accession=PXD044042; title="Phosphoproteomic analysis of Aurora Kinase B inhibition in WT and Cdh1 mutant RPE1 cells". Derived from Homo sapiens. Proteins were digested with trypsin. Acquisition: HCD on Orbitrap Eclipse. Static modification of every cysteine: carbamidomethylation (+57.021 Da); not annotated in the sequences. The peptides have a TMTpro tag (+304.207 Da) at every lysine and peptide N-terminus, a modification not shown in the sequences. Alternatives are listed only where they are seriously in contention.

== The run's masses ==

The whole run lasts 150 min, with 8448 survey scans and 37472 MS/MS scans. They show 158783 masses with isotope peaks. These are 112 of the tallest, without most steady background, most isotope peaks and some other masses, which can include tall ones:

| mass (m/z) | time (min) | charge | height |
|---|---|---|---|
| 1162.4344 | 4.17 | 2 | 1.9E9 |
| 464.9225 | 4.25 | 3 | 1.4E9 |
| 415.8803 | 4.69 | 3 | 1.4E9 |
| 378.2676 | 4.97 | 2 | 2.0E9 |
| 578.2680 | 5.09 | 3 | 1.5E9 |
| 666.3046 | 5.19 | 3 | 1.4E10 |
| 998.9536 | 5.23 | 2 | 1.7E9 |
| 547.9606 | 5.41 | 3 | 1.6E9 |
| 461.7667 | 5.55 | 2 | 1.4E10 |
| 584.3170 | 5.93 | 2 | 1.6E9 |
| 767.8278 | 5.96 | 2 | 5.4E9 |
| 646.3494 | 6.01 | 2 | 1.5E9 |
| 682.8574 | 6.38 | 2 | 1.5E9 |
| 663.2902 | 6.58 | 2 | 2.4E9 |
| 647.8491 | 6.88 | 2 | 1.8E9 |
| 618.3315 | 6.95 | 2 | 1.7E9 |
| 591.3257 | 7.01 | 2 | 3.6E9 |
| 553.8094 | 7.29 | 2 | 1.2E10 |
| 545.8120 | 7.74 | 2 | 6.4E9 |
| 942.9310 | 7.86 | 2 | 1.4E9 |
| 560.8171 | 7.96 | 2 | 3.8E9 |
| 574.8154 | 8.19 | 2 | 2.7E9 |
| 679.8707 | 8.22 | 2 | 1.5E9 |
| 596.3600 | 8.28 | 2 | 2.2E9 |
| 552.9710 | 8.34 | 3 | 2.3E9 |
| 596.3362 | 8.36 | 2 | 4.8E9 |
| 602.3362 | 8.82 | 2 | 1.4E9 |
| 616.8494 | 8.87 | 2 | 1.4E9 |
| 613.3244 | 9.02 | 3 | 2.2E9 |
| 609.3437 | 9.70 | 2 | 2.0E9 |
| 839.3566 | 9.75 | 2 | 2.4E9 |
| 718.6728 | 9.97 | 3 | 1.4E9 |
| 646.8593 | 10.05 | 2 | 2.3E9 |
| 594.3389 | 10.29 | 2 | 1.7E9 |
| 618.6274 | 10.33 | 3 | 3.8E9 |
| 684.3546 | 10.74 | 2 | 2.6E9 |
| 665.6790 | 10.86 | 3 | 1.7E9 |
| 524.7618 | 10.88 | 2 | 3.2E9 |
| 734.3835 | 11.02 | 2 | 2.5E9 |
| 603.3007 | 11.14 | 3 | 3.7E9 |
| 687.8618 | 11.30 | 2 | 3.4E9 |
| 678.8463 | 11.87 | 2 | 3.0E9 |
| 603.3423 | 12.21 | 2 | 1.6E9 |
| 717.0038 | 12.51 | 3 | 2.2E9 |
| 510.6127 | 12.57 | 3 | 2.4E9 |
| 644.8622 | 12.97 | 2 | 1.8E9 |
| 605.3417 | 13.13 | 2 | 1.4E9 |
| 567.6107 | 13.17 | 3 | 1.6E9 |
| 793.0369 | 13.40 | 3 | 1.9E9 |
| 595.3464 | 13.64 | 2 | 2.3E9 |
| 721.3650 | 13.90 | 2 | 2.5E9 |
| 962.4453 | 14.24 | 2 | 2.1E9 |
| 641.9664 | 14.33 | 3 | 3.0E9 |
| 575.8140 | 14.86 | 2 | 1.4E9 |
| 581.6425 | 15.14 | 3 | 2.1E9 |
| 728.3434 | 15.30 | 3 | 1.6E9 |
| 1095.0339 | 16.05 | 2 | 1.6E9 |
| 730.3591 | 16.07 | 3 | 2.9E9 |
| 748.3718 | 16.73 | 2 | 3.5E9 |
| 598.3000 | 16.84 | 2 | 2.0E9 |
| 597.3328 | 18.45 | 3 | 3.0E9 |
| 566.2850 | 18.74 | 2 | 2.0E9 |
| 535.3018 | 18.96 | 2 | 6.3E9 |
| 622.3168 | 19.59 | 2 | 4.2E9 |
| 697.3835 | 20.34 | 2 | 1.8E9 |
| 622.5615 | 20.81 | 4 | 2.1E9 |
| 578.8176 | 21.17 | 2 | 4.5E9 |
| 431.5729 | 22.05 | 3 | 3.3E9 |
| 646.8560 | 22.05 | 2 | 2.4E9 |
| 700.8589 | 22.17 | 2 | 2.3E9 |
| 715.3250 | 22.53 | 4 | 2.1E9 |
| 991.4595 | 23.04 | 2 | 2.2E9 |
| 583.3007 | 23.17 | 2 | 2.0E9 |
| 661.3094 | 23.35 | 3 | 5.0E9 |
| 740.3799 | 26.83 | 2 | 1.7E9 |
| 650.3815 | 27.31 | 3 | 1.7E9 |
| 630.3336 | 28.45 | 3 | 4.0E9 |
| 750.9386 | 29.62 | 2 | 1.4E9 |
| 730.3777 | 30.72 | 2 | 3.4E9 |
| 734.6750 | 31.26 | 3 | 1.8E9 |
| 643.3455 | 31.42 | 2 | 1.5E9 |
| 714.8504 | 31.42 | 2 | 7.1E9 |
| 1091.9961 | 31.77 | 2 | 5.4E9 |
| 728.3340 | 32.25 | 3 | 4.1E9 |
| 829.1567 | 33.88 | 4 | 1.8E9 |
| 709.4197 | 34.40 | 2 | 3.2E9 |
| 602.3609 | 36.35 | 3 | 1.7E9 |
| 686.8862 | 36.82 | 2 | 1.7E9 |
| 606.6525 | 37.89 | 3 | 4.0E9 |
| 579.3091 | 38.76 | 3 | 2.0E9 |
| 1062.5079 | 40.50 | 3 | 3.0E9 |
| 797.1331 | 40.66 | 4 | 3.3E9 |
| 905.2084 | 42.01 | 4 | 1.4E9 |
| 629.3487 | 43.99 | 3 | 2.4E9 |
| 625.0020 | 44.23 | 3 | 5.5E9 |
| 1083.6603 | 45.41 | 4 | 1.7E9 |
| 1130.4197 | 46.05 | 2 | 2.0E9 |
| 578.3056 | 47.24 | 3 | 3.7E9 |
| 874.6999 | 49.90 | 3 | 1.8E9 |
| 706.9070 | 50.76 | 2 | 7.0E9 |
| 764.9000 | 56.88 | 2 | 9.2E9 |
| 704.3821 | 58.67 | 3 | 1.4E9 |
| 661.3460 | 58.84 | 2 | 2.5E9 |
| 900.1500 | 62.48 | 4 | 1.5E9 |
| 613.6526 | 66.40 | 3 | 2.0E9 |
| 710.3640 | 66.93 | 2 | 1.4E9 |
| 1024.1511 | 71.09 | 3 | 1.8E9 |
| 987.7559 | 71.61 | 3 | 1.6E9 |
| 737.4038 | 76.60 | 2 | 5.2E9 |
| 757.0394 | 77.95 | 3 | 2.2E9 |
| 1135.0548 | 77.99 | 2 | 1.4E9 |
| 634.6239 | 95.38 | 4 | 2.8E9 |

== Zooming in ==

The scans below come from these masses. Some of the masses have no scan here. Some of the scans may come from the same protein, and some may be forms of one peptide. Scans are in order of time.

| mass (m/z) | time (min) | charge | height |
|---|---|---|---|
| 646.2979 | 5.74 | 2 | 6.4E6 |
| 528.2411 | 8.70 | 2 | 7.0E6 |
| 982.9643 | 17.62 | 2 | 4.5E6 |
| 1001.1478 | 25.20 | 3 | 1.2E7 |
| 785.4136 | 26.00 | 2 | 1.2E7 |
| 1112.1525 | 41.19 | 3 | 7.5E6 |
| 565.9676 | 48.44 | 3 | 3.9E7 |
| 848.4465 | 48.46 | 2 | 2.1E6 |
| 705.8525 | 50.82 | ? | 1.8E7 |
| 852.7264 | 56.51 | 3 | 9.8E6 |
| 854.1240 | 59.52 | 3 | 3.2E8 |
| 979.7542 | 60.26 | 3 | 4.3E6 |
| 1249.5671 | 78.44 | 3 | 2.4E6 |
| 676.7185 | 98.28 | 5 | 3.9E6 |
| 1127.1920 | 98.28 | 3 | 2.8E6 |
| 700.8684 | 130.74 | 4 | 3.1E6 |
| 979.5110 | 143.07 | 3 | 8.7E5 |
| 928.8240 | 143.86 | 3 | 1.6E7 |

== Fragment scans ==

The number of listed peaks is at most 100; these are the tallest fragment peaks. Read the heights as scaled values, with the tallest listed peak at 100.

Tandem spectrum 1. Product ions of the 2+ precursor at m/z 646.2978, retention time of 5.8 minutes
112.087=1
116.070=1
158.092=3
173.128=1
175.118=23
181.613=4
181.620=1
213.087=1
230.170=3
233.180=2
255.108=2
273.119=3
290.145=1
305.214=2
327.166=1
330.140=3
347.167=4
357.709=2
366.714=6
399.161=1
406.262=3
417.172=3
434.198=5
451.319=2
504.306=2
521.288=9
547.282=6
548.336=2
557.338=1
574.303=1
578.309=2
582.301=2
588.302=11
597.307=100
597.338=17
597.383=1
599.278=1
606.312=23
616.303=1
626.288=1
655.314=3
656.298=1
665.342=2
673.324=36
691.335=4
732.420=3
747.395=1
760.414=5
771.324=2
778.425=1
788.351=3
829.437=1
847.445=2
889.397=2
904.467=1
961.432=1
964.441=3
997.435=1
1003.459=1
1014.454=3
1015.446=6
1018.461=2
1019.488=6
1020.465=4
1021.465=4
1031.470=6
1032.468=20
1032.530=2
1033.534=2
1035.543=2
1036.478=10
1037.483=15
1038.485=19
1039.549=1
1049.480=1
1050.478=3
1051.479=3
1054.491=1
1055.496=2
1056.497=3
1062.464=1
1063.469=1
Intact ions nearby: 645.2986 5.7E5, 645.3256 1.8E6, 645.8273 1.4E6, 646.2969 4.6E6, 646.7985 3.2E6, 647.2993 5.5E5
Peak identities: {"y1 +R": 175.118, "y2 +D": 290.145, "y3 +G": 347.167, "y4 +S": 434.198, "y5 +I": 547.282, "b1 +T": 406.262, "b2 +D": 521.288, "b3 +G": 578.309, "y1-NH3": 158.092, "y2-NH3": 273.119, "y3-NH3": 330.140, "y4-NH3": 417.172, "y6-H3PO4": 616.303, "y7-H3PO4": 673.324, "y8-H3PO4": 788.351, "b5-H3PO4": 760.414, "b6-H3PO4": 847.445, "b7-H3PO4": 904.467, "b8-H3PO4": 1019.488, "parent-H3PO4++": 597.307, "imm R-NH3": 112.087, "whole tag": 305.214}
Peptide matches:
1. TDGS[Phospho]ISGDR: secure

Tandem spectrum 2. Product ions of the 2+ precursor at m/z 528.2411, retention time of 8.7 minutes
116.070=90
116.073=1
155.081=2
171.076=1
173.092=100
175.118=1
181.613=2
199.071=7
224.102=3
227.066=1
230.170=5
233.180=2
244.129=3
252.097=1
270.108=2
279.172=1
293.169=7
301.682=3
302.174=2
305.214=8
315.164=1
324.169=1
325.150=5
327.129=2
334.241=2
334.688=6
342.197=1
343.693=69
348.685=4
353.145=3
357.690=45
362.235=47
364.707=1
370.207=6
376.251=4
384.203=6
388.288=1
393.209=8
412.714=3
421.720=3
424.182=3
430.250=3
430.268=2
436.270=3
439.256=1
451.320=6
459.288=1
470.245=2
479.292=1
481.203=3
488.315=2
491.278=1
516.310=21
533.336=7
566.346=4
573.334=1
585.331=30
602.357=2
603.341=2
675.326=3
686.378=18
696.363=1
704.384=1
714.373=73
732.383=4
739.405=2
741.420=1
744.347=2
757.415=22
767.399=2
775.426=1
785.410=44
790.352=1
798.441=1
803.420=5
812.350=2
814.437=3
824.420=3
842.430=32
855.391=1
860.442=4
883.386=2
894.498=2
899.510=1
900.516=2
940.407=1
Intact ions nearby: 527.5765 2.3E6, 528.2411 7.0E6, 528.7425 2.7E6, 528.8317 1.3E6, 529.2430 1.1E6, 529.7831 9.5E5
Peak identities: {"y1 +P": 116.070, "y2 +G": 173.092, "y3 +A": 244.129, "b1 +G": 362.235, "b2 +P": 459.288, "b3 +G": 516.310, "b5 +S[Phospho]E": 812.350, "b6 +A": 883.386, "b7 +G": 940.407, "y2-H2O": 155.081, "b4-H3PO4": 585.331, "b5-H3PO4": 714.373, "b6-H3PO4": 785.410, "b7-H3PO4": 842.430, "a1": 334.241, "a3": 488.315, "a6": 855.391, "whole tag": 305.214}
Peptide matches:
1. GPGS[Phospho]EAGP: secure

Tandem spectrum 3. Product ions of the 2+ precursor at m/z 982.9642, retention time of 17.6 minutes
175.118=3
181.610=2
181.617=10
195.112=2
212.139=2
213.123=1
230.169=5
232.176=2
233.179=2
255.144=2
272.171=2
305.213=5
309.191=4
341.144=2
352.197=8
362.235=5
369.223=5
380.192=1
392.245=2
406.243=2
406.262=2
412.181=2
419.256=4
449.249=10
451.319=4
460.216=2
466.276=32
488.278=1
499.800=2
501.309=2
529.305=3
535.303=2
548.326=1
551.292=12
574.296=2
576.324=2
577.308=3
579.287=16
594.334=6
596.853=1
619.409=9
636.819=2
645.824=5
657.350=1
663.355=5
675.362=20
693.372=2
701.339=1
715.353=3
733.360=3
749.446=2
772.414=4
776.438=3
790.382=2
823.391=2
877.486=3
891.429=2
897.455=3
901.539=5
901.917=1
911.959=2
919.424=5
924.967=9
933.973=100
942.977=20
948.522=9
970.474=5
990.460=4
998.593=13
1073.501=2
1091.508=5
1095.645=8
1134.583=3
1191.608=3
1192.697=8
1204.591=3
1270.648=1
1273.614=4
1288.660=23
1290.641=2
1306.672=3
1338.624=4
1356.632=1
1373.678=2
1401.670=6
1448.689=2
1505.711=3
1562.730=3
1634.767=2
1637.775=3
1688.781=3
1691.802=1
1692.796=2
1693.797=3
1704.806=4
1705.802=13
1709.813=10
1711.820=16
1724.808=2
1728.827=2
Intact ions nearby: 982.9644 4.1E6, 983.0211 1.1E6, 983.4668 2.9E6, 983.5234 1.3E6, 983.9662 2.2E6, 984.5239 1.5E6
Peak identities: {"y1 +R": 175.118, "y2 +P": 272.171, "y3 +P": 369.223, "y4 +P": 466.276, "y5 +Q": 594.334, "b1 +G": 362.235, "b2 +G": 419.256, "b3 +C": 579.287, "b5 +PG": 733.360, "b6 +G": 790.382, "b7 +E": 919.424, "b8 +A": 990.460, "b9 +T": 1091.508, "b10 +L": 1204.591, "y2-NH3": 255.144, "y3-NH3": 352.197, "y4-NH3": 449.249, "y5-NH3": 577.308, "y6-H3PO4": 663.355, "y7-H3PO4": 776.438, "y8-H3PO4": 877.486, "y9-H3PO4": 948.522, "y11-H3PO4": 1134.583, "y12-H3PO4": 1191.608, "y13-H3PO4": 1288.660, "y14-H3PO4": 1448.689, "y15-H3PO4": 1505.711, "b5-H2O": 715.353, "b9-H2O": 1073.501, "b11-H3PO4": 1273.614, "b12-H3PO4": 1401.670, "a3": 551.292, "a7": 891.429, "parent-H3PO4++": 933.973, "int(PP)": 195.112, "int(PGGE)": 341.144, "int(PGGEA)": 412.181, "whole tag": 305.213}
Peptide matches:
1. GGCPGGEATLS[Phospho]QPPPR: secure

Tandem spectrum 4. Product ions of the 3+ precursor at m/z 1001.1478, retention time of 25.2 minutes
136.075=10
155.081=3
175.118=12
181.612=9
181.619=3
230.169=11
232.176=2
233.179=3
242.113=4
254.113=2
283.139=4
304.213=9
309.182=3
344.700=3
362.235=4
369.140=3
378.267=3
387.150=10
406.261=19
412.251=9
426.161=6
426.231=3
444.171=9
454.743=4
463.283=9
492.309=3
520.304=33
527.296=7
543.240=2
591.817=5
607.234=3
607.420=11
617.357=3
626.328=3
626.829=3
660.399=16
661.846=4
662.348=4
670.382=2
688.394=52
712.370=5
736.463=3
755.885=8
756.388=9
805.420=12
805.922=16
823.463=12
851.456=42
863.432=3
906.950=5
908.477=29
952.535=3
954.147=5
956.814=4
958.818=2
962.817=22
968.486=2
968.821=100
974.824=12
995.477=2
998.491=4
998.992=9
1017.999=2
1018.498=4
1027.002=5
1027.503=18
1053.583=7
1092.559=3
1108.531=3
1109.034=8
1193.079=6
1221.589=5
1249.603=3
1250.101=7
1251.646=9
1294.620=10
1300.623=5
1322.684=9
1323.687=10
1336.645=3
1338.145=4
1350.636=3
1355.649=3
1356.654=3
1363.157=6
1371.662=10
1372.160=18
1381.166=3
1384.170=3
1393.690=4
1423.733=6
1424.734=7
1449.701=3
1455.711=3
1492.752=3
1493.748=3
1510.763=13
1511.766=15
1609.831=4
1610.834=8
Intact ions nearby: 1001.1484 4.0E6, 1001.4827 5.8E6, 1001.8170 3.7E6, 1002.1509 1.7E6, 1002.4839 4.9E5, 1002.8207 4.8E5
Peak identities: {"y1 +R": 175.118, "y2 +K": 607.420, "y2++": 304.213, "y3 +E": 736.463, "y4++ +S": 412.251, "y5 +E": 952.535, "y6 +T": 1053.583, "y6++": 527.296, "y7++ +E": 591.817, "b1 +T": 406.261, "b2 +G": 463.283, "b3 +G": 520.304, "b4 +P": 617.357, "b5 +A": 688.394, "b6 +Y": 851.456, "b7 +G": 908.477, "b9 +PS": 1092.559, "b11 +SD": 1294.620, "b12 +V": 1393.690, "y8-H3PO4": 1251.646, "y8-H3PO4++": 626.328, "y9-H3PO4": 1322.684, "y9-H3PO4++": 661.846, "y10-H3PO4": 1423.733, "y10-H3PO4++": 712.370, "y11-H3PO4": 1510.763, "y11-H3PO4++": 755.885, "y12-H3PO4": 1609.831, "y12-H3PO4++": 805.420, "y16-H3PO4++": 998.491, "y17-H3PO4++": 1027.002, "y18-H3PO4++": 1108.531, "y22-H3PO4++": 1249.603, "b5-H2O": 670.382, "a1": 378.267, "a3": 492.309, "a5": 660.399, "a6": 823.463, "parent-H3PO4+++": 968.486, "parent-NH3+++": 995.477, "int(GP)": 155.081, "int(GPS)": 242.113, "int(GGPA)": 283.139, "int(PSSD)": 387.150, "imm Y": 136.075, "y8-H3PO4++ M+1": 626.829, "y9-H3PO4++ M+1": 662.348, "y11-H3PO4++ M+1": 756.388, "y12-H3PO4++ M+1": 805.922, "y22-H3PO4++ M+1": 1250.101, "y9-H3PO4 M+1": 1323.687, "y10-H3PO4 M+1": 1424.734, "y11-H3PO4 M+1": 1511.766, "y12-H3PO4 M+1": 1610.834}
Peptide matches:
1. TGGPAYGPSSDVSTAS[Phospho]ETESEKR: secure

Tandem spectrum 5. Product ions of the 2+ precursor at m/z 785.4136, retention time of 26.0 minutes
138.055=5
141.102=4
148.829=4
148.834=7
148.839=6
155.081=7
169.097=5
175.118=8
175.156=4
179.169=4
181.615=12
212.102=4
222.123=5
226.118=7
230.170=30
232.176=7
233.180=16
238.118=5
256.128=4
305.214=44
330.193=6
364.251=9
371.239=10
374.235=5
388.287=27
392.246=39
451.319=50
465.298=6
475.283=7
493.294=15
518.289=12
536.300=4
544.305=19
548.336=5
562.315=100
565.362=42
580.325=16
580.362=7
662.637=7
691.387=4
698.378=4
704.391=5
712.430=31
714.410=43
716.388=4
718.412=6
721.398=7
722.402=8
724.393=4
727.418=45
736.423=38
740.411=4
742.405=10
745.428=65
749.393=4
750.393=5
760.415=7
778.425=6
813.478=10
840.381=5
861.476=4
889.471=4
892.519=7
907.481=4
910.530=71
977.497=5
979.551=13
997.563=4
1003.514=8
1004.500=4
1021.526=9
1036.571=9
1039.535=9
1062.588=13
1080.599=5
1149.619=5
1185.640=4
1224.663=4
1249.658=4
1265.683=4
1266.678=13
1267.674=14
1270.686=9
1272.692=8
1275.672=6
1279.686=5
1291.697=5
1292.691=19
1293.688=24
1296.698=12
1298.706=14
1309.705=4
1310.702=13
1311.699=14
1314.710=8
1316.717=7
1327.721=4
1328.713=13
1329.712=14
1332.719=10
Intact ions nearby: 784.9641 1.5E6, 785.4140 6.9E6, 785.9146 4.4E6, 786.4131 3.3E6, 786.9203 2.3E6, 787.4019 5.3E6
Peak identities: {"y1 +K": 451.319, "y2 +N": 565.362, "y3 +F": 712.430, "y4 +T": 813.478, "y5 +P": 910.530, "b1 +S": 392.246, "b2 +T": 493.294, "y2-NH3": 548.336, "y5-H2O": 892.519, "y6-H3PO4": 979.551, "y7-H3PO4": 1080.599, "b2-H2O": 475.283, "b3-H3PO4": 562.315, "b5-H3PO4": 760.415, "b5-H2O": 840.381, "b6-H3PO4": 907.481, "b7-H3PO4": 1021.526, "a1": 364.251, "a2": 465.298, "parent-H3PO4++": 736.423, "whole tag": 305.214}
Peptide matches:
1. STS[Phospho]PTFNK: secure

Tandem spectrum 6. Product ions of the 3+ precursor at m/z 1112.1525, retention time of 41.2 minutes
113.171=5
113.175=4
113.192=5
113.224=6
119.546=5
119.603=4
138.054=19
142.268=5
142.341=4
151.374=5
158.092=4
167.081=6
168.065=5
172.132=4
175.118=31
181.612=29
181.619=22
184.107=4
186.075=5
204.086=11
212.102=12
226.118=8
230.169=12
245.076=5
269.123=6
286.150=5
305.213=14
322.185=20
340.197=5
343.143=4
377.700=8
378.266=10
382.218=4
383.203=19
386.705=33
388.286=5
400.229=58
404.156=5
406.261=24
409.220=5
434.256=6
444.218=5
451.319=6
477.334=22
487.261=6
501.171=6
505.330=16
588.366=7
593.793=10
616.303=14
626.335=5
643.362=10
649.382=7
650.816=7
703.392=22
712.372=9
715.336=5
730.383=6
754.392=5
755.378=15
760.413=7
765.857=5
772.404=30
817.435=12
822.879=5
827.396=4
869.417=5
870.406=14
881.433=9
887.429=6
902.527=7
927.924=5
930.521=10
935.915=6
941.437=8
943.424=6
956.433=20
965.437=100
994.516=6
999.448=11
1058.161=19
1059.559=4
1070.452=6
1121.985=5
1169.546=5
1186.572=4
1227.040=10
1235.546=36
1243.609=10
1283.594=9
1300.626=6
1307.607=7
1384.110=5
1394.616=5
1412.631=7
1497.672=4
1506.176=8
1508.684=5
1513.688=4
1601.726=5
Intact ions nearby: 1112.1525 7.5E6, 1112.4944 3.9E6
Peak identities: {"y1 +R": 175.118, "y3 +PQ": 400.229, "y5 +SR": 643.362, "y5++": 322.185, "y6 +E": 772.404, "y6++": 386.705, "y7 +D": 887.429, "y7++": 444.218, "y10 +GLE": 1186.572, "y10++": 593.793, "y11 +N": 1300.626, "y11++": 650.816, "y12++ +E": 715.336, "y13++ +T": 765.857, "y17++": 965.437, "b1 +T": 406.261, "b2 +V": 505.330, "b6": 881.433, "b7 +L": 994.516, "y1-NH3": 158.092, "y2-NH3": 286.150, "y3-H2O": 382.218, "y3-NH3": 383.203, "y5-NH3": 626.335, "y6-H2O": 754.392, "y6-NH3": 755.378, "y6-H2O++": 377.700, "y7-H2O": 869.417, "y7-NH3": 870.406, "y8-NH3": 999.448, "y10-NH3": 1169.546, "y11-NH3": 1283.594, "y12-NH3": 1412.631, "y13-NH3": 1513.688, "y16-H2O++": 927.924, "y17-H2O++": 956.433, "y20-H3PO4++": 1121.985, "y23-H3PO4++": 1235.546, "b3-CH4SO": 588.366, "b4-CH4SO": 703.392, "b5-CH4SO": 760.413, "b6-CH4SO": 817.435, "b7-CH4SO": 930.521, "b8-CH4SO": 1059.559, "b10-H3PO4": 1307.607, "a1": 378.266, "a2": 477.334, "int(PN-CO)": 184.107, "int(PN)": 212.102, "int(PQ)": 226.118, "int(ED)": 245.076, "int(GPN)": 269.123, "int(PNM)": 343.143, "whole tag": 305.213}
Peptide matches:
1. TVM[Oxidation]DGGLES[Phospho]DGPNMTENGLEDESRPQR: probable

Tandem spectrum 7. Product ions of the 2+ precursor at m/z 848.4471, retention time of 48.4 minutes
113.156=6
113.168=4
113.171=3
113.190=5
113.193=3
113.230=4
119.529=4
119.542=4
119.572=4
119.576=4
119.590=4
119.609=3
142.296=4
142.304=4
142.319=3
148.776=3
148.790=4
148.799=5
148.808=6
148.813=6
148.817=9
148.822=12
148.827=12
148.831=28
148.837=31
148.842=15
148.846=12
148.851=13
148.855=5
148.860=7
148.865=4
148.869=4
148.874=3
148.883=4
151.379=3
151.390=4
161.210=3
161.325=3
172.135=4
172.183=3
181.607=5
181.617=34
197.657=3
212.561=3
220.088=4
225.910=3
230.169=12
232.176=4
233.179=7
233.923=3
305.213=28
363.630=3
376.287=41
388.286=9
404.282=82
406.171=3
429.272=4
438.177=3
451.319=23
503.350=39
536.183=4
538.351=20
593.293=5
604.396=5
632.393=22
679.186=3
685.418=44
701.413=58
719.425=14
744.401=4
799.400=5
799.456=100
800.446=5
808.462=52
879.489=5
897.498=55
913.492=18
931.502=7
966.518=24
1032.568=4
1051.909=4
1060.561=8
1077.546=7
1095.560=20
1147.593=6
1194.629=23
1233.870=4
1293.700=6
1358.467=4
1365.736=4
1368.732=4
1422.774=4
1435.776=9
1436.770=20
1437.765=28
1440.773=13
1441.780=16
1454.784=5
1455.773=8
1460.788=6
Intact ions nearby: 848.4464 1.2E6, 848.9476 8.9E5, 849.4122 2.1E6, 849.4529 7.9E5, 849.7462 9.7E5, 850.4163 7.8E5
Peak identities: {"y1 +K": 451.319, "y2 +S": 538.351, "y3 +F": 685.418, "y4 +D": 800.446, "y5 +P": 897.498, "b1 +V": 404.282, "b2 +V": 503.350, "b3 +E": 632.393, "y5-H2O": 879.489, "y6-H3PO4": 966.518, "y7-H3PO4": 1095.560, "y8-H3PO4": 1194.629, "b4-H3PO4": 701.413, "b6-H3PO4": 913.492, "b7-H3PO4": 1060.561, "b8-H3PO4": 1147.593, "a1": 376.287, "a3": 604.396, "parent-H3PO4++": 799.456, "whole tag": 305.213}
Peptide matches:
1. VVES[Phospho]PDFSK: secure

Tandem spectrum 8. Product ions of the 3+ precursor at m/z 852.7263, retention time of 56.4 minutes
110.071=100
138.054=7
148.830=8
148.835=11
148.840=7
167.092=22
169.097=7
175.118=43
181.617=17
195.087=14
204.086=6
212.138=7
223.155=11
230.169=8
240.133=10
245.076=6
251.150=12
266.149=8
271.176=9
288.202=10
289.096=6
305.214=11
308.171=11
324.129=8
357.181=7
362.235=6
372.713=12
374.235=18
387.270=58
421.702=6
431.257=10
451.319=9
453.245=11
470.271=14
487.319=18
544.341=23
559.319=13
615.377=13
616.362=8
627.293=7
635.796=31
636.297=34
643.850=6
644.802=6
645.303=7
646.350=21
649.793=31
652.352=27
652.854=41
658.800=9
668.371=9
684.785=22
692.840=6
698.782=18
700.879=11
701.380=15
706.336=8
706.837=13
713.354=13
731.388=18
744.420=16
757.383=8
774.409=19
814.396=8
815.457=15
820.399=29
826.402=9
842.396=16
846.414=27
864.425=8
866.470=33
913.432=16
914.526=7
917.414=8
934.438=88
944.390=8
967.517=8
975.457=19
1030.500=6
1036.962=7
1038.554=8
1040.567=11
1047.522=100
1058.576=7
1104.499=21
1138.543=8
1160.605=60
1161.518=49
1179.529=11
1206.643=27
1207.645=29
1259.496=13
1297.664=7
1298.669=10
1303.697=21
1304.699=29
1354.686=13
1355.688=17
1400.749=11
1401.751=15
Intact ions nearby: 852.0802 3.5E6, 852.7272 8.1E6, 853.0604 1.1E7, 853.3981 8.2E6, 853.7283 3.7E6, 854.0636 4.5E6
Peak identities: {"y1 +R": 175.118, "y2 +L": 288.202, "y3 +V": 387.270, "y5 +GD": 559.319, "y6 +S": 646.350, "y7 +Q": 774.409, "y8 +C": 934.438, "y9 +I": 1047.522, "y10 +L": 1160.605, "y11 +H": 1297.664, "y12 +G": 1354.686, "b5": 944.390, "b8 +EEG": 1259.496, "b9++ +H": 698.782, "y2-NH3": 271.176, "y7-NH3": 757.383, "y8-NH3": 917.414, "y9-NH3": 1030.500, "b2-H3PO4": 487.319, "b3-H3PO4": 616.362, "b4-H3PO4": 731.388, "b5-H3PO4": 846.414, "b6-H3PO4": 975.457, "b7-H3PO4": 1104.499, "b8-H3PO4": 1161.518, "b9-H3PO4++": 649.793, "b10-H3PO4++": 706.336, "int(GH-CO)": 167.092, "int(GH)": 195.087, "int(HL-CO)": 223.155, "int(ED)": 245.076, "int(HL)": 251.150, "int(CQ)": 289.096, "int(GHL)": 308.171, "int(EGH)": 324.129, "imm H": 110.071, "whole tag": 305.214, "b10-H3PO4++ M+1": 706.837, "y11 M+1": 1298.669, "y12 M+1": 1355.688}
Peptide matches:
1. S[Phospho]IEDDEEGHLICQSGDVLR: secure

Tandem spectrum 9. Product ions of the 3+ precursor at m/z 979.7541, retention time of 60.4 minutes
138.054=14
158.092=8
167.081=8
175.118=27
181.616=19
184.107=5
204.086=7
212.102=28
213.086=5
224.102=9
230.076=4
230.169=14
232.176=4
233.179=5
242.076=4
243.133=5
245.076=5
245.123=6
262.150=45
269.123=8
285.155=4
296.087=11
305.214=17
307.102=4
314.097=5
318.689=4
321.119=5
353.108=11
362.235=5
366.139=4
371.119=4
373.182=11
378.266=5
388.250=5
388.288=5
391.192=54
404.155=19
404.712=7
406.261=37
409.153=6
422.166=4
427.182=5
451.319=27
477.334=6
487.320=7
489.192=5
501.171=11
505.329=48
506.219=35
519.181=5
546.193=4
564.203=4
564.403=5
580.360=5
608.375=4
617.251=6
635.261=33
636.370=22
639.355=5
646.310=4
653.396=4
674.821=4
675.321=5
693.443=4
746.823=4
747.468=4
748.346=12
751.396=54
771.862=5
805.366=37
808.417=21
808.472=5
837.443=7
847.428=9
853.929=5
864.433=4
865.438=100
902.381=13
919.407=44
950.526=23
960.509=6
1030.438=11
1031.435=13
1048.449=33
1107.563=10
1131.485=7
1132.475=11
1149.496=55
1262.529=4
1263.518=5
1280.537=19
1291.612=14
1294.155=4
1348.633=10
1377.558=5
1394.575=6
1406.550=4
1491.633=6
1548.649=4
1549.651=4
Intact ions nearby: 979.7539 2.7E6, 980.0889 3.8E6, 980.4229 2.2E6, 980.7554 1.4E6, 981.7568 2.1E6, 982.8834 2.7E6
Compared with scan 6, this peptide measures about 397.20 Da lighter. Shared peaks include scan 6's b1, b2 and y1.
Peak identities: {"y1 +R": 175.118, "y2 +S": 262.150, "y3 +E": 391.192, "y4 +D": 506.219, "y5 +E": 635.261, "y6 +L": 748.346, "y7 +G": 805.366, "y8 +N": 919.407, "y9 +E": 1048.449, "y10 +T": 1149.496, "y11 +M": 1280.537, "y12 +N": 1394.575, "y13 +P": 1491.633, "y14 +G": 1548.649, "b1 +T": 406.261, "b2 +V": 505.329, "b3 +M": 636.370, "b4 +D": 751.396, "b5 +G": 808.417, "b6 +G": 865.438, "b8 +LE": 1107.563, "y1-NH3": 158.092, "y2-NH3": 245.123, "y3-H2O": 373.182, "y4-NH3": 489.192, "y5-H2O": 617.251, "y8-NH3": 902.381, "y9-H2O": 1030.438, "y10-H2O": 1131.485, "y10-NH3": 1132.475, "y11-H2O": 1262.529, "y11-NH3": 1263.518, "y12-NH3": 1377.558, "b2-H2O": 487.320, "b6-H2O": 847.428, "b7-H2O": 960.509, "b10-H3PO4": 1291.612, "b11-H3PO4": 1348.633, "a1": 378.266, "a2": 477.334, "a3": 608.375, "a6": 837.443, "int(PN-CO)": 184.107, "int(PN)": 212.102, "int(DGG)": 230.076, "int(LE)": 243.133, "int(ED)": 245.076, "int(GPN)": 269.123, "int(NGL)": 285.155, "whole tag": 305.214, "y9-H2O M+1": 1031.435, "y14 M+1": 1549.651}
Peptide matches:
1. TVMDGGLES[Phospho]DGPNMTENGLEDESR: secure

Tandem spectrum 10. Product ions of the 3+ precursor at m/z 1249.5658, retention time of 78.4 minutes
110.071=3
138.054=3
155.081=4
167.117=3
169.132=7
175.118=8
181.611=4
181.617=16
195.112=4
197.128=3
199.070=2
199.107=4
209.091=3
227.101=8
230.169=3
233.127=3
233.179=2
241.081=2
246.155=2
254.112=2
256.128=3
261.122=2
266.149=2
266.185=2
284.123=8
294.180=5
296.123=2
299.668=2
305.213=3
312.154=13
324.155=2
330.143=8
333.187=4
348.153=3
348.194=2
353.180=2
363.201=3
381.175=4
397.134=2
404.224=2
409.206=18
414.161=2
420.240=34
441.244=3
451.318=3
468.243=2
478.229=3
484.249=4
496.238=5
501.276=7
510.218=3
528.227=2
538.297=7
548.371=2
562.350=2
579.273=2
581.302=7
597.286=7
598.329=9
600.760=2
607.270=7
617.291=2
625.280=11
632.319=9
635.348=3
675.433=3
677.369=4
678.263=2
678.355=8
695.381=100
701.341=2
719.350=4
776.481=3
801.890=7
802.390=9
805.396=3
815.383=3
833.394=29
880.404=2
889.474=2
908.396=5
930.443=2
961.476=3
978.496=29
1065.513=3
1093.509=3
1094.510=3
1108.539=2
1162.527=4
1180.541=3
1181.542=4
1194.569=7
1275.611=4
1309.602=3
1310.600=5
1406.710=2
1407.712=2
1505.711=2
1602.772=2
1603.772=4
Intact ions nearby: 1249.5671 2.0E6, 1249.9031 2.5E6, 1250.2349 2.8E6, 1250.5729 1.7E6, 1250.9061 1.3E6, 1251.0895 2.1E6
Peak identities: {"y1 +R": 175.118, "y2 +A": 246.155, "y3 +S": 333.187, "y4 +A": 404.224, "y5 +P": 501.276, "y6 +P": 598.329, "y6++": 299.668, "y7 +P": 695.381, "y7++": 348.194, "y10 +PGE": 978.496, "y12 +SE": 1194.569, "y13 +D": 1309.602, "y15 +PV": 1505.711, "y16 +P": 1602.772, "y16++": 801.890, "b1 +D": 420.240, "b3 +PD": 632.319, "b4 +S": 719.350, "b5 +N": 833.394, "b6 +P": 930.443, "b7 +Y": 1093.509, "b8 +S": 1180.541, "b10 +LL": 1406.710, "y5-NH3": 484.249, "y6-NH3": 581.302, "y7-H2O": 677.369, "y7-NH3": 678.355, "y10-NH3": 961.476, "b4-H2O": 701.341, "b5-H2O": 815.383, "b8-H2O": 1162.527, "b9-H2O": 1275.611, "a5": 805.396, "a7": 1065.513, "int(PG)": 155.081, "int(PP-CO)": 167.117, "int(PV-CO)": 169.132, "int(PP)": 195.112, "int(PV)": 197.128, "int(EP-CO)": 199.107, "int(EP-H2O)": 209.091, "int(EP)": 227.101, "int(PY-CO)": 233.127, "int(PAS)": 256.128, "int(PY)": 261.122, "int(PPA)": 266.149, "int(EPG)": 284.123, "int(PPV)": 294.180, "int(PVD)": 312.154, "int(PEP)": 324.155, "int(PYS-H2O)": 330.143, "int(PYS)": 348.153, "int(PPAS)": 353.180, "int(PPPA)": 363.201, "int(PGEP)": 381.175, "int(PPVD)": 409.206, "int(PDSN)": 414.161, "int(PGEPP)": 478.229, "int(PPVDS)": 496.238, "int(PVDSE)": 528.227, "int(PPVDSE)": 625.280, "whole tag": 305.213, "y16++ M+1": 802.390, "b7 M+1": 1094.510, "b8 M+1": 1181.542, "y13 M+1": 1310.600, "b10 M+1": 1407.712, "y16 M+1": 1603.772}
Peptide matches:
1. DPDSNPYSLLDTS[Phospho]EPEPPVDSEPGEPPPASAR: uncertain
2. DPDSNPYSLLDT[Phospho]SEPEPPVDSEPGEPPPASAR: uncertain
These differ only in where the modification sits.

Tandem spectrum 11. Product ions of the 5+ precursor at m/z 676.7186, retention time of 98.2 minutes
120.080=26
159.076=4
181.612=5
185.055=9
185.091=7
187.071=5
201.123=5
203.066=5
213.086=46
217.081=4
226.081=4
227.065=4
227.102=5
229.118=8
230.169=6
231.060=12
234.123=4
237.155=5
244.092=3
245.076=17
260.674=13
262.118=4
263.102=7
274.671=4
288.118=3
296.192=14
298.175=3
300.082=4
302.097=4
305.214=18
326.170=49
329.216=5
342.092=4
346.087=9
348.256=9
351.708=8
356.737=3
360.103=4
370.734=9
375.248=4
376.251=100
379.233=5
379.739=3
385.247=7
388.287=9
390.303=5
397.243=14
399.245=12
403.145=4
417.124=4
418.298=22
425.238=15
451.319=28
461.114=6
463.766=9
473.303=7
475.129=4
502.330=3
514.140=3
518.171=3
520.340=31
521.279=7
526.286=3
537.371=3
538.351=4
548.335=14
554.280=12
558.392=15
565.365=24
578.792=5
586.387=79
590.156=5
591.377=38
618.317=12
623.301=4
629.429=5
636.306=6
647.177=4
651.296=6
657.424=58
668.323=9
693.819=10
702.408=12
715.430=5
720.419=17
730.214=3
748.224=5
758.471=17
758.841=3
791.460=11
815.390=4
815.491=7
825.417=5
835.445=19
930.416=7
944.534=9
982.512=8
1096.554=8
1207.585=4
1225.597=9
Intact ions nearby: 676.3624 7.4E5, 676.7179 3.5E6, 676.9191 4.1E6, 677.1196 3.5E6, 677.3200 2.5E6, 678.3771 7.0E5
Peak identities: {"y1 +K": 451.319, "y2 +S[Phospho]": 618.317, "b1 +A": 376.251, "b2 +P": 473.303, "b3 +L": 586.387, "b4 +A": 657.424, "b5 +T": 758.471, "b6 +G": 815.491, "b7 +E": 944.534, "y2-H3PO4": 520.340, "y2-H3PO4++": 260.674, "y3-H3PO4": 591.377, "y3-H3PO4++": 296.192, "y4-H3PO4": 720.419, "y5-H3PO4": 835.445, "y6-H3PO4": 982.512, "y7-H3PO4": 1096.554, "y8-H3PO4": 1225.597, "y12-H3PO4++": 825.417, "a1": 348.256, "a3": 558.392, "a4": 629.429, "int(TG)": 159.076, "int(PD-CO)": 185.091, "int(GE)": 187.071, "int(EV-CO)": 201.123, "int(DD-CO)": 203.066, "int(PD)": 213.086, "int(ED-CO)": 217.081, "int(EN-H2O)": 226.081, "int(ED-H2O)": 227.065, "int(EV)": 229.118, "int(DD)": 231.060, "int(NF-CO)": 234.123, "int(EN)": 244.092, "int(ED)": 245.076, "int(NF)": 262.118, "int(FD)": 263.102, "int(TGE)": 288.118, "int(GED)": 302.097, "int(EVP)": 326.170, "int(EDD-H2O)": 342.092, "int(DDD)": 346.087, "int(EDD)": 360.103, "int(TGED)": 403.145, "int(GEDD)": 417.124, "int(VPDL)": 425.238, "int(DDDD)": 461.114, "int(EDDD)": 475.129, "int(PDLVE)": 554.280, "int(PDLVEN)": 668.323, "imm F": 120.080, "whole tag": 305.214}
Peptide matches:
1. APLATGEDDDDEVPDLVENFDEAS[Phospho]K: secure

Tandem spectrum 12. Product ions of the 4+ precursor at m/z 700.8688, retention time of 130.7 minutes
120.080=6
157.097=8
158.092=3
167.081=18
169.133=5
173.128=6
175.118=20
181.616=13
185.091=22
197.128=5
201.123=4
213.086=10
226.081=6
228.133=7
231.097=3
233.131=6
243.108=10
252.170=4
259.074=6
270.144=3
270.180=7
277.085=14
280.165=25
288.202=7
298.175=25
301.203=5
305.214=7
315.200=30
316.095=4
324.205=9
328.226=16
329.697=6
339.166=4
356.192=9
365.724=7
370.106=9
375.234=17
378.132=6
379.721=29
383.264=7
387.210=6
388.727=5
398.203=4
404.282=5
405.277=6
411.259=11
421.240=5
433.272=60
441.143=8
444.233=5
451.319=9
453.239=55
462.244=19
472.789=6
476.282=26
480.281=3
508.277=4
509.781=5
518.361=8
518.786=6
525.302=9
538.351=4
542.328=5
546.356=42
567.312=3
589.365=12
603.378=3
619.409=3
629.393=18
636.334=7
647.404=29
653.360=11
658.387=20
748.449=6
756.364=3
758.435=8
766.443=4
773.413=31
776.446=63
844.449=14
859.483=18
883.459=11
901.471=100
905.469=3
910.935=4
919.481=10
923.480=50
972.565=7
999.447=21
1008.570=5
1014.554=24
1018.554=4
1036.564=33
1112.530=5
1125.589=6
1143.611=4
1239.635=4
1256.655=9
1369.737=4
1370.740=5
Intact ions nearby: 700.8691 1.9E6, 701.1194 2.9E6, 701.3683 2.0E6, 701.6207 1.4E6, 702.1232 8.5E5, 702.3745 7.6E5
Peak identities: {"y1 +R": 175.118, "y2 +L": 288.202, "y3 +S": 375.234, "y4 +T": 476.282, "y5 +L": 589.365, "y6 +S[Phospho]": 756.364, "y9 +GAD": 999.447, "y10 +L": 1112.530, "b1 +Q": 433.272, "b2 +L": 546.356, "b3 +T": 647.404, "b4 +E": 776.446, "b5 +M[Oxidation]": 923.480, "b6 +L": 1036.564, "y1-NH3": 158.092, "y6-H3PO4": 658.387, "y6-H3PO4++": 329.697, "y7-H3PO4": 773.413, "y7-H3PO4++": 387.210, "y8-H3PO4": 844.449, "y9-H3PO4": 901.471, "y10-H3PO4": 1014.554, "y12-H3PO4": 1256.655, "y13-H3PO4": 1369.737, "b3-H2O": 629.393, "b4-H2O": 758.435, "b5-CH4SO": 859.483, "b5-H2O": 905.469, "b6-CH4SO": 972.565, "b6-H2O": 1018.554, "a1": 405.277, "a2": 518.361, "a3": 619.409, "a4": 748.449, "a6": 1008.570, "int(PS-CO)": 157.097, "int(PS-H2O)": 167.081, "int(SI-CO)": 173.128, "int(PS)": 185.091, "int(SI)": 201.123, "int(TE-H2O)": 213.086, "int(LN)": 228.133, "int(TE)": 231.097, "int(NQ)": 243.108, "int(EM[Oxidation]-H2O)": 259.074, "int(EM[Oxidation])": 277.085, "int(LPS-H2O)": 280.165, "int(LPS)": 298.175, "int(LNQ)": 356.192, "int(TEM[Oxidation])": 378.132, "int(LPSI)": 411.259, "int(PSILN)": 525.302, "int(PSILNQ)": 653.360, "whole tag": 305.214, "y13-H3PO4 M+1": 1370.740}
Peptide matches:
1. QLTEM[Oxidation]LPSILNQLGADS[Phospho]LTSLR: secure

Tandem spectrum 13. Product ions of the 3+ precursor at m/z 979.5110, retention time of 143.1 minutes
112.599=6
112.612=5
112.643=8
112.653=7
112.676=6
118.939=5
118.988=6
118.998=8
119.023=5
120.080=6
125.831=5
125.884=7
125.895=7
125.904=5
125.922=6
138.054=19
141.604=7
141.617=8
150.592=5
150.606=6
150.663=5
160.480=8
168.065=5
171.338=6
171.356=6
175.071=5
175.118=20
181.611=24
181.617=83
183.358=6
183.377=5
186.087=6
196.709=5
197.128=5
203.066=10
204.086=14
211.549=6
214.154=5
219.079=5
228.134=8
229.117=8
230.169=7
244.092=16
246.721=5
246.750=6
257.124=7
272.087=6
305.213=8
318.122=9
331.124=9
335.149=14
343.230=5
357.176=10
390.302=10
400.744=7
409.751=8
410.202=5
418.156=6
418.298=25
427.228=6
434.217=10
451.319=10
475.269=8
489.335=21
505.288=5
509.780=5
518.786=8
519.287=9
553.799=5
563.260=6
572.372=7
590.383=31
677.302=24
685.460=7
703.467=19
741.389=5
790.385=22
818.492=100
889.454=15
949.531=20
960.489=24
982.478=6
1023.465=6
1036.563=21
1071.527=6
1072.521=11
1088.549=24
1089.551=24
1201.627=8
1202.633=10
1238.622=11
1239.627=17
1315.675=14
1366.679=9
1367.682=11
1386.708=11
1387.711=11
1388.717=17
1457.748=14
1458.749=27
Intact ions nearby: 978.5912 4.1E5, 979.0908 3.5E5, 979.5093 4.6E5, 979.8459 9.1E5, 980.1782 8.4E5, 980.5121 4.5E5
Peak identities: {"y1 +R": 175.118, "y2 +C": 335.149, "y3 +V": 434.217, "y4 +E": 563.260, "y5 +N": 677.302, "y6 +I": 790.385, "y7 +V": 889.454, "y8 +A": 960.489, "y9 +Q": 1088.549, "y10 +L": 1201.627, "y11 +N": 1315.675, "y12 +A": 1386.708, "y13 +A": 1457.748, "b1 +I": 418.298, "b2 +A": 489.335, "b3 +T": 590.383, "b4 +L": 703.467, "b5 +D": 818.492, "b6 +M": 949.531, "b7 +S": 1036.563, "b9 +SD": 1238.622, "b10 +Q": 1366.679, "y2-NH3": 318.122, "y9-NH3": 1071.527, "b3-H2O": 572.372, "b4-H2O": 685.460, "a1": 390.302, "int(SS)": 175.071, "int(AN)": 186.087, "int(SD)": 203.066, "int(MS)": 219.079, "int(NL)": 228.134, "int(LD)": 229.117, "int(DQ)": 244.092, "int(AAN)": 257.124, "int(SDQ)": 331.124, "int(DQI)": 357.176, "int(SSDQ)": 418.156, "int(ANLQ)": 427.228, "whole tag": 305.213, "y9 M+1": 1089.551, "y10 M+1": 1202.633, "b9 M+1": 1239.627, "b10 M+1": 1367.682, "y12 M+1": 1387.711, "y12 M+2": 1388.717}
Peptide matches:
1. IATLDMSSDQIAANLQAVINEVCR: secure

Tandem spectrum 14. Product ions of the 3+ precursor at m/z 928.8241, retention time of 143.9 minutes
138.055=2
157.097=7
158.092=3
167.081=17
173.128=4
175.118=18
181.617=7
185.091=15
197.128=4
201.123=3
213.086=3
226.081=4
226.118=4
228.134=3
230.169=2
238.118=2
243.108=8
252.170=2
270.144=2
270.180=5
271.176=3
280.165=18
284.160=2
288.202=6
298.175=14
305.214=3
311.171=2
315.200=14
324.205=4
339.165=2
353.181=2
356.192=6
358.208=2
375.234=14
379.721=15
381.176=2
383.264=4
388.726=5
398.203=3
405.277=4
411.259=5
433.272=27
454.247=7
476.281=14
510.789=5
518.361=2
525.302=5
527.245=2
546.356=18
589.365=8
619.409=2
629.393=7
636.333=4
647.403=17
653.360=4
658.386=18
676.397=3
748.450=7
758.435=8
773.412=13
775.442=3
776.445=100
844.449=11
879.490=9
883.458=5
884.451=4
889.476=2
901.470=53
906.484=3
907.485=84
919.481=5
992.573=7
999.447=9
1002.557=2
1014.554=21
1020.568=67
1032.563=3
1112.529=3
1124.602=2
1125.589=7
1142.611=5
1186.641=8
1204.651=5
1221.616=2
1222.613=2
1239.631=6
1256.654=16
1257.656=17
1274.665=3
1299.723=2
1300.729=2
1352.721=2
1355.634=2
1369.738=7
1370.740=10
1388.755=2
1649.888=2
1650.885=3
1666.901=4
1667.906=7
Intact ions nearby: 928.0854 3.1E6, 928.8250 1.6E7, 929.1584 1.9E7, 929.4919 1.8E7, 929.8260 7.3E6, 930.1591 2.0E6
Against scan 12, the neutral mass is about 16.00 Da lighter. The peaks in common include scan 12's b4, y1, y2, y3, y4, y5, y9 and y10. Shifted by that mass: that scan's b5 to 907.485, b6 to 1020.568.
Peak identities: {"y1 +R": 175.118, "y2 +L": 288.202, "y3 +S": 375.234, "y4 +T": 476.281, "y5 +L": 589.365, "y9": 999.447, "y10 +L": 1112.529, "b1 +Q": 433.272, "b2 +L": 546.356, "b3 +T": 647.403, "b4 +E": 776.445, "b5 +M": 907.485, "b6 +L": 1020.568, "b8 +PS": 1204.651, "y1-NH3": 158.092, "y2-NH3": 271.176, "y3-NH3": 358.208, "y6-H3PO4": 658.386, "y7-H3PO4": 773.412, "y8-H3PO4": 844.449, "y9-H3PO4": 901.470, "y10-H3PO4": 1014.554, "y11-H3PO4": 1142.611, "y12-H3PO4": 1256.654, "y13-H3PO4": 1369.738, "y16-H3PO4": 1666.901, "b3-H2O": 629.393, "b4-H2O": 758.435, "b5-H2O": 889.476, "b6-H2O": 1002.557, "b8-H2O": 1186.641, "b9-H2O": 1299.723, "a1": 405.277, "a2": 518.361, "a3": 619.409, "a4": 748.450, "a5": 879.490, "a6": 992.573, "int(PS-CO)": 157.097, "int(PS-H2O)": 167.081, "int(SI-CO)": 173.128, "int(PS)": 185.091, "int(SI)": 201.123, "int(LN)": 228.134, "int(NQ)": 243.108, "int(LPS-H2O)": 280.165, "int(LPS)": 298.175, "int(LNQ)": 356.192, "int(LPSI)": 411.259, "int(PSILN)": 525.302, "int(PSILNQ)": 653.360, "whole tag": 305.214, "y12-H3PO4 M+1": 1257.656, "b9-H2O M+1": 1300.729, "y13-H3PO4 M+1": 1370.740, "y16-H3PO4 M+1": 1667.906}
Peptide matches:
1. QLTEMLPSILNQLGADS[Phospho]LTSLR: secure

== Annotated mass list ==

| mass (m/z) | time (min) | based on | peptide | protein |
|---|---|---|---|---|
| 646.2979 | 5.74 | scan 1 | TDGS[Phospho]ISGDR | FXR2 |
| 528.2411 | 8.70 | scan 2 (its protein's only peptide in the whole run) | GPGS[Phospho]EAGP | COMT (rests on one peptide) |
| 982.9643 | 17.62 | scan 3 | GGCPGGEATLS[Phospho]QPPPR | BTF3 |
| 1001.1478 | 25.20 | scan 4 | TGGPAYGPSSDVSTAS[Phospho]ETESEKR | FXR2 |
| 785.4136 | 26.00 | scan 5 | STS[Phospho]PTFNK | BRIP1 |
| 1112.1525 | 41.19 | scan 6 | TVM[Oxidation]DGGLES[Phospho]DGPNMTENGLEDESRPQR | FXR2 |
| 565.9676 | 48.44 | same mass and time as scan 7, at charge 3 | VVES[Phospho]PDFSK | SEC23IP |
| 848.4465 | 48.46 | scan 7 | VVES[Phospho]PDFSK | SEC23IP |
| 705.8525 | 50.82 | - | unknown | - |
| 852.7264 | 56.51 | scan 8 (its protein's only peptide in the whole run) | S[Phospho]IEDDEEGHLICQSGDVLR | CLK4 (rests on one peptide) |
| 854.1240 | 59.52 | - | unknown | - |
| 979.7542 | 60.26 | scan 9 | TVMDGGLES[Phospho]DGPNMTENGLEDESR | FXR2 |
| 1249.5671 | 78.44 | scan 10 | DPDSNPYSLLDTS[Phospho]EPEPPVDSEPGEPPPASAR (site uncertain) | FXR2 |
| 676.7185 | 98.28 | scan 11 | APLATGEDDDDEVPDLVENFDEAS[Phospho]K | BTF3 |
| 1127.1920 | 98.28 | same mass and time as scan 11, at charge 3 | APLATGEDDDDEVPDLVENFDEAS[Phospho]K | BTF3 |
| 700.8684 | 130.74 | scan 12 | QLTEM[Oxidation]LPSILNQLGADS[Phospho]LTSLR | BTF3 |
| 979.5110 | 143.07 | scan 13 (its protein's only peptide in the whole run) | IATLDMSSDQIAANLQAVINEVCR | MRPL1 (rests on one peptide) |
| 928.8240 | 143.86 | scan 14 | QLTEMLPSILNQLGADS[Phospho]LTSLR | BTF3 |

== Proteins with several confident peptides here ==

- Scans 1, 4, 6, 9 and 10: 5 peptides of RNA-binding protein FXR2 (FXR2, P51116). These scans cover residues 438-460, 513-544, 558-584 and 598-606 of its 673 residues.
- Scans 3, 11, 12 and 14: 3 peptides of Transcription factor BTF3 (BTF3, P20290). These scans cover residues 20-35, 142-163 and 178-202 of its 206 residues.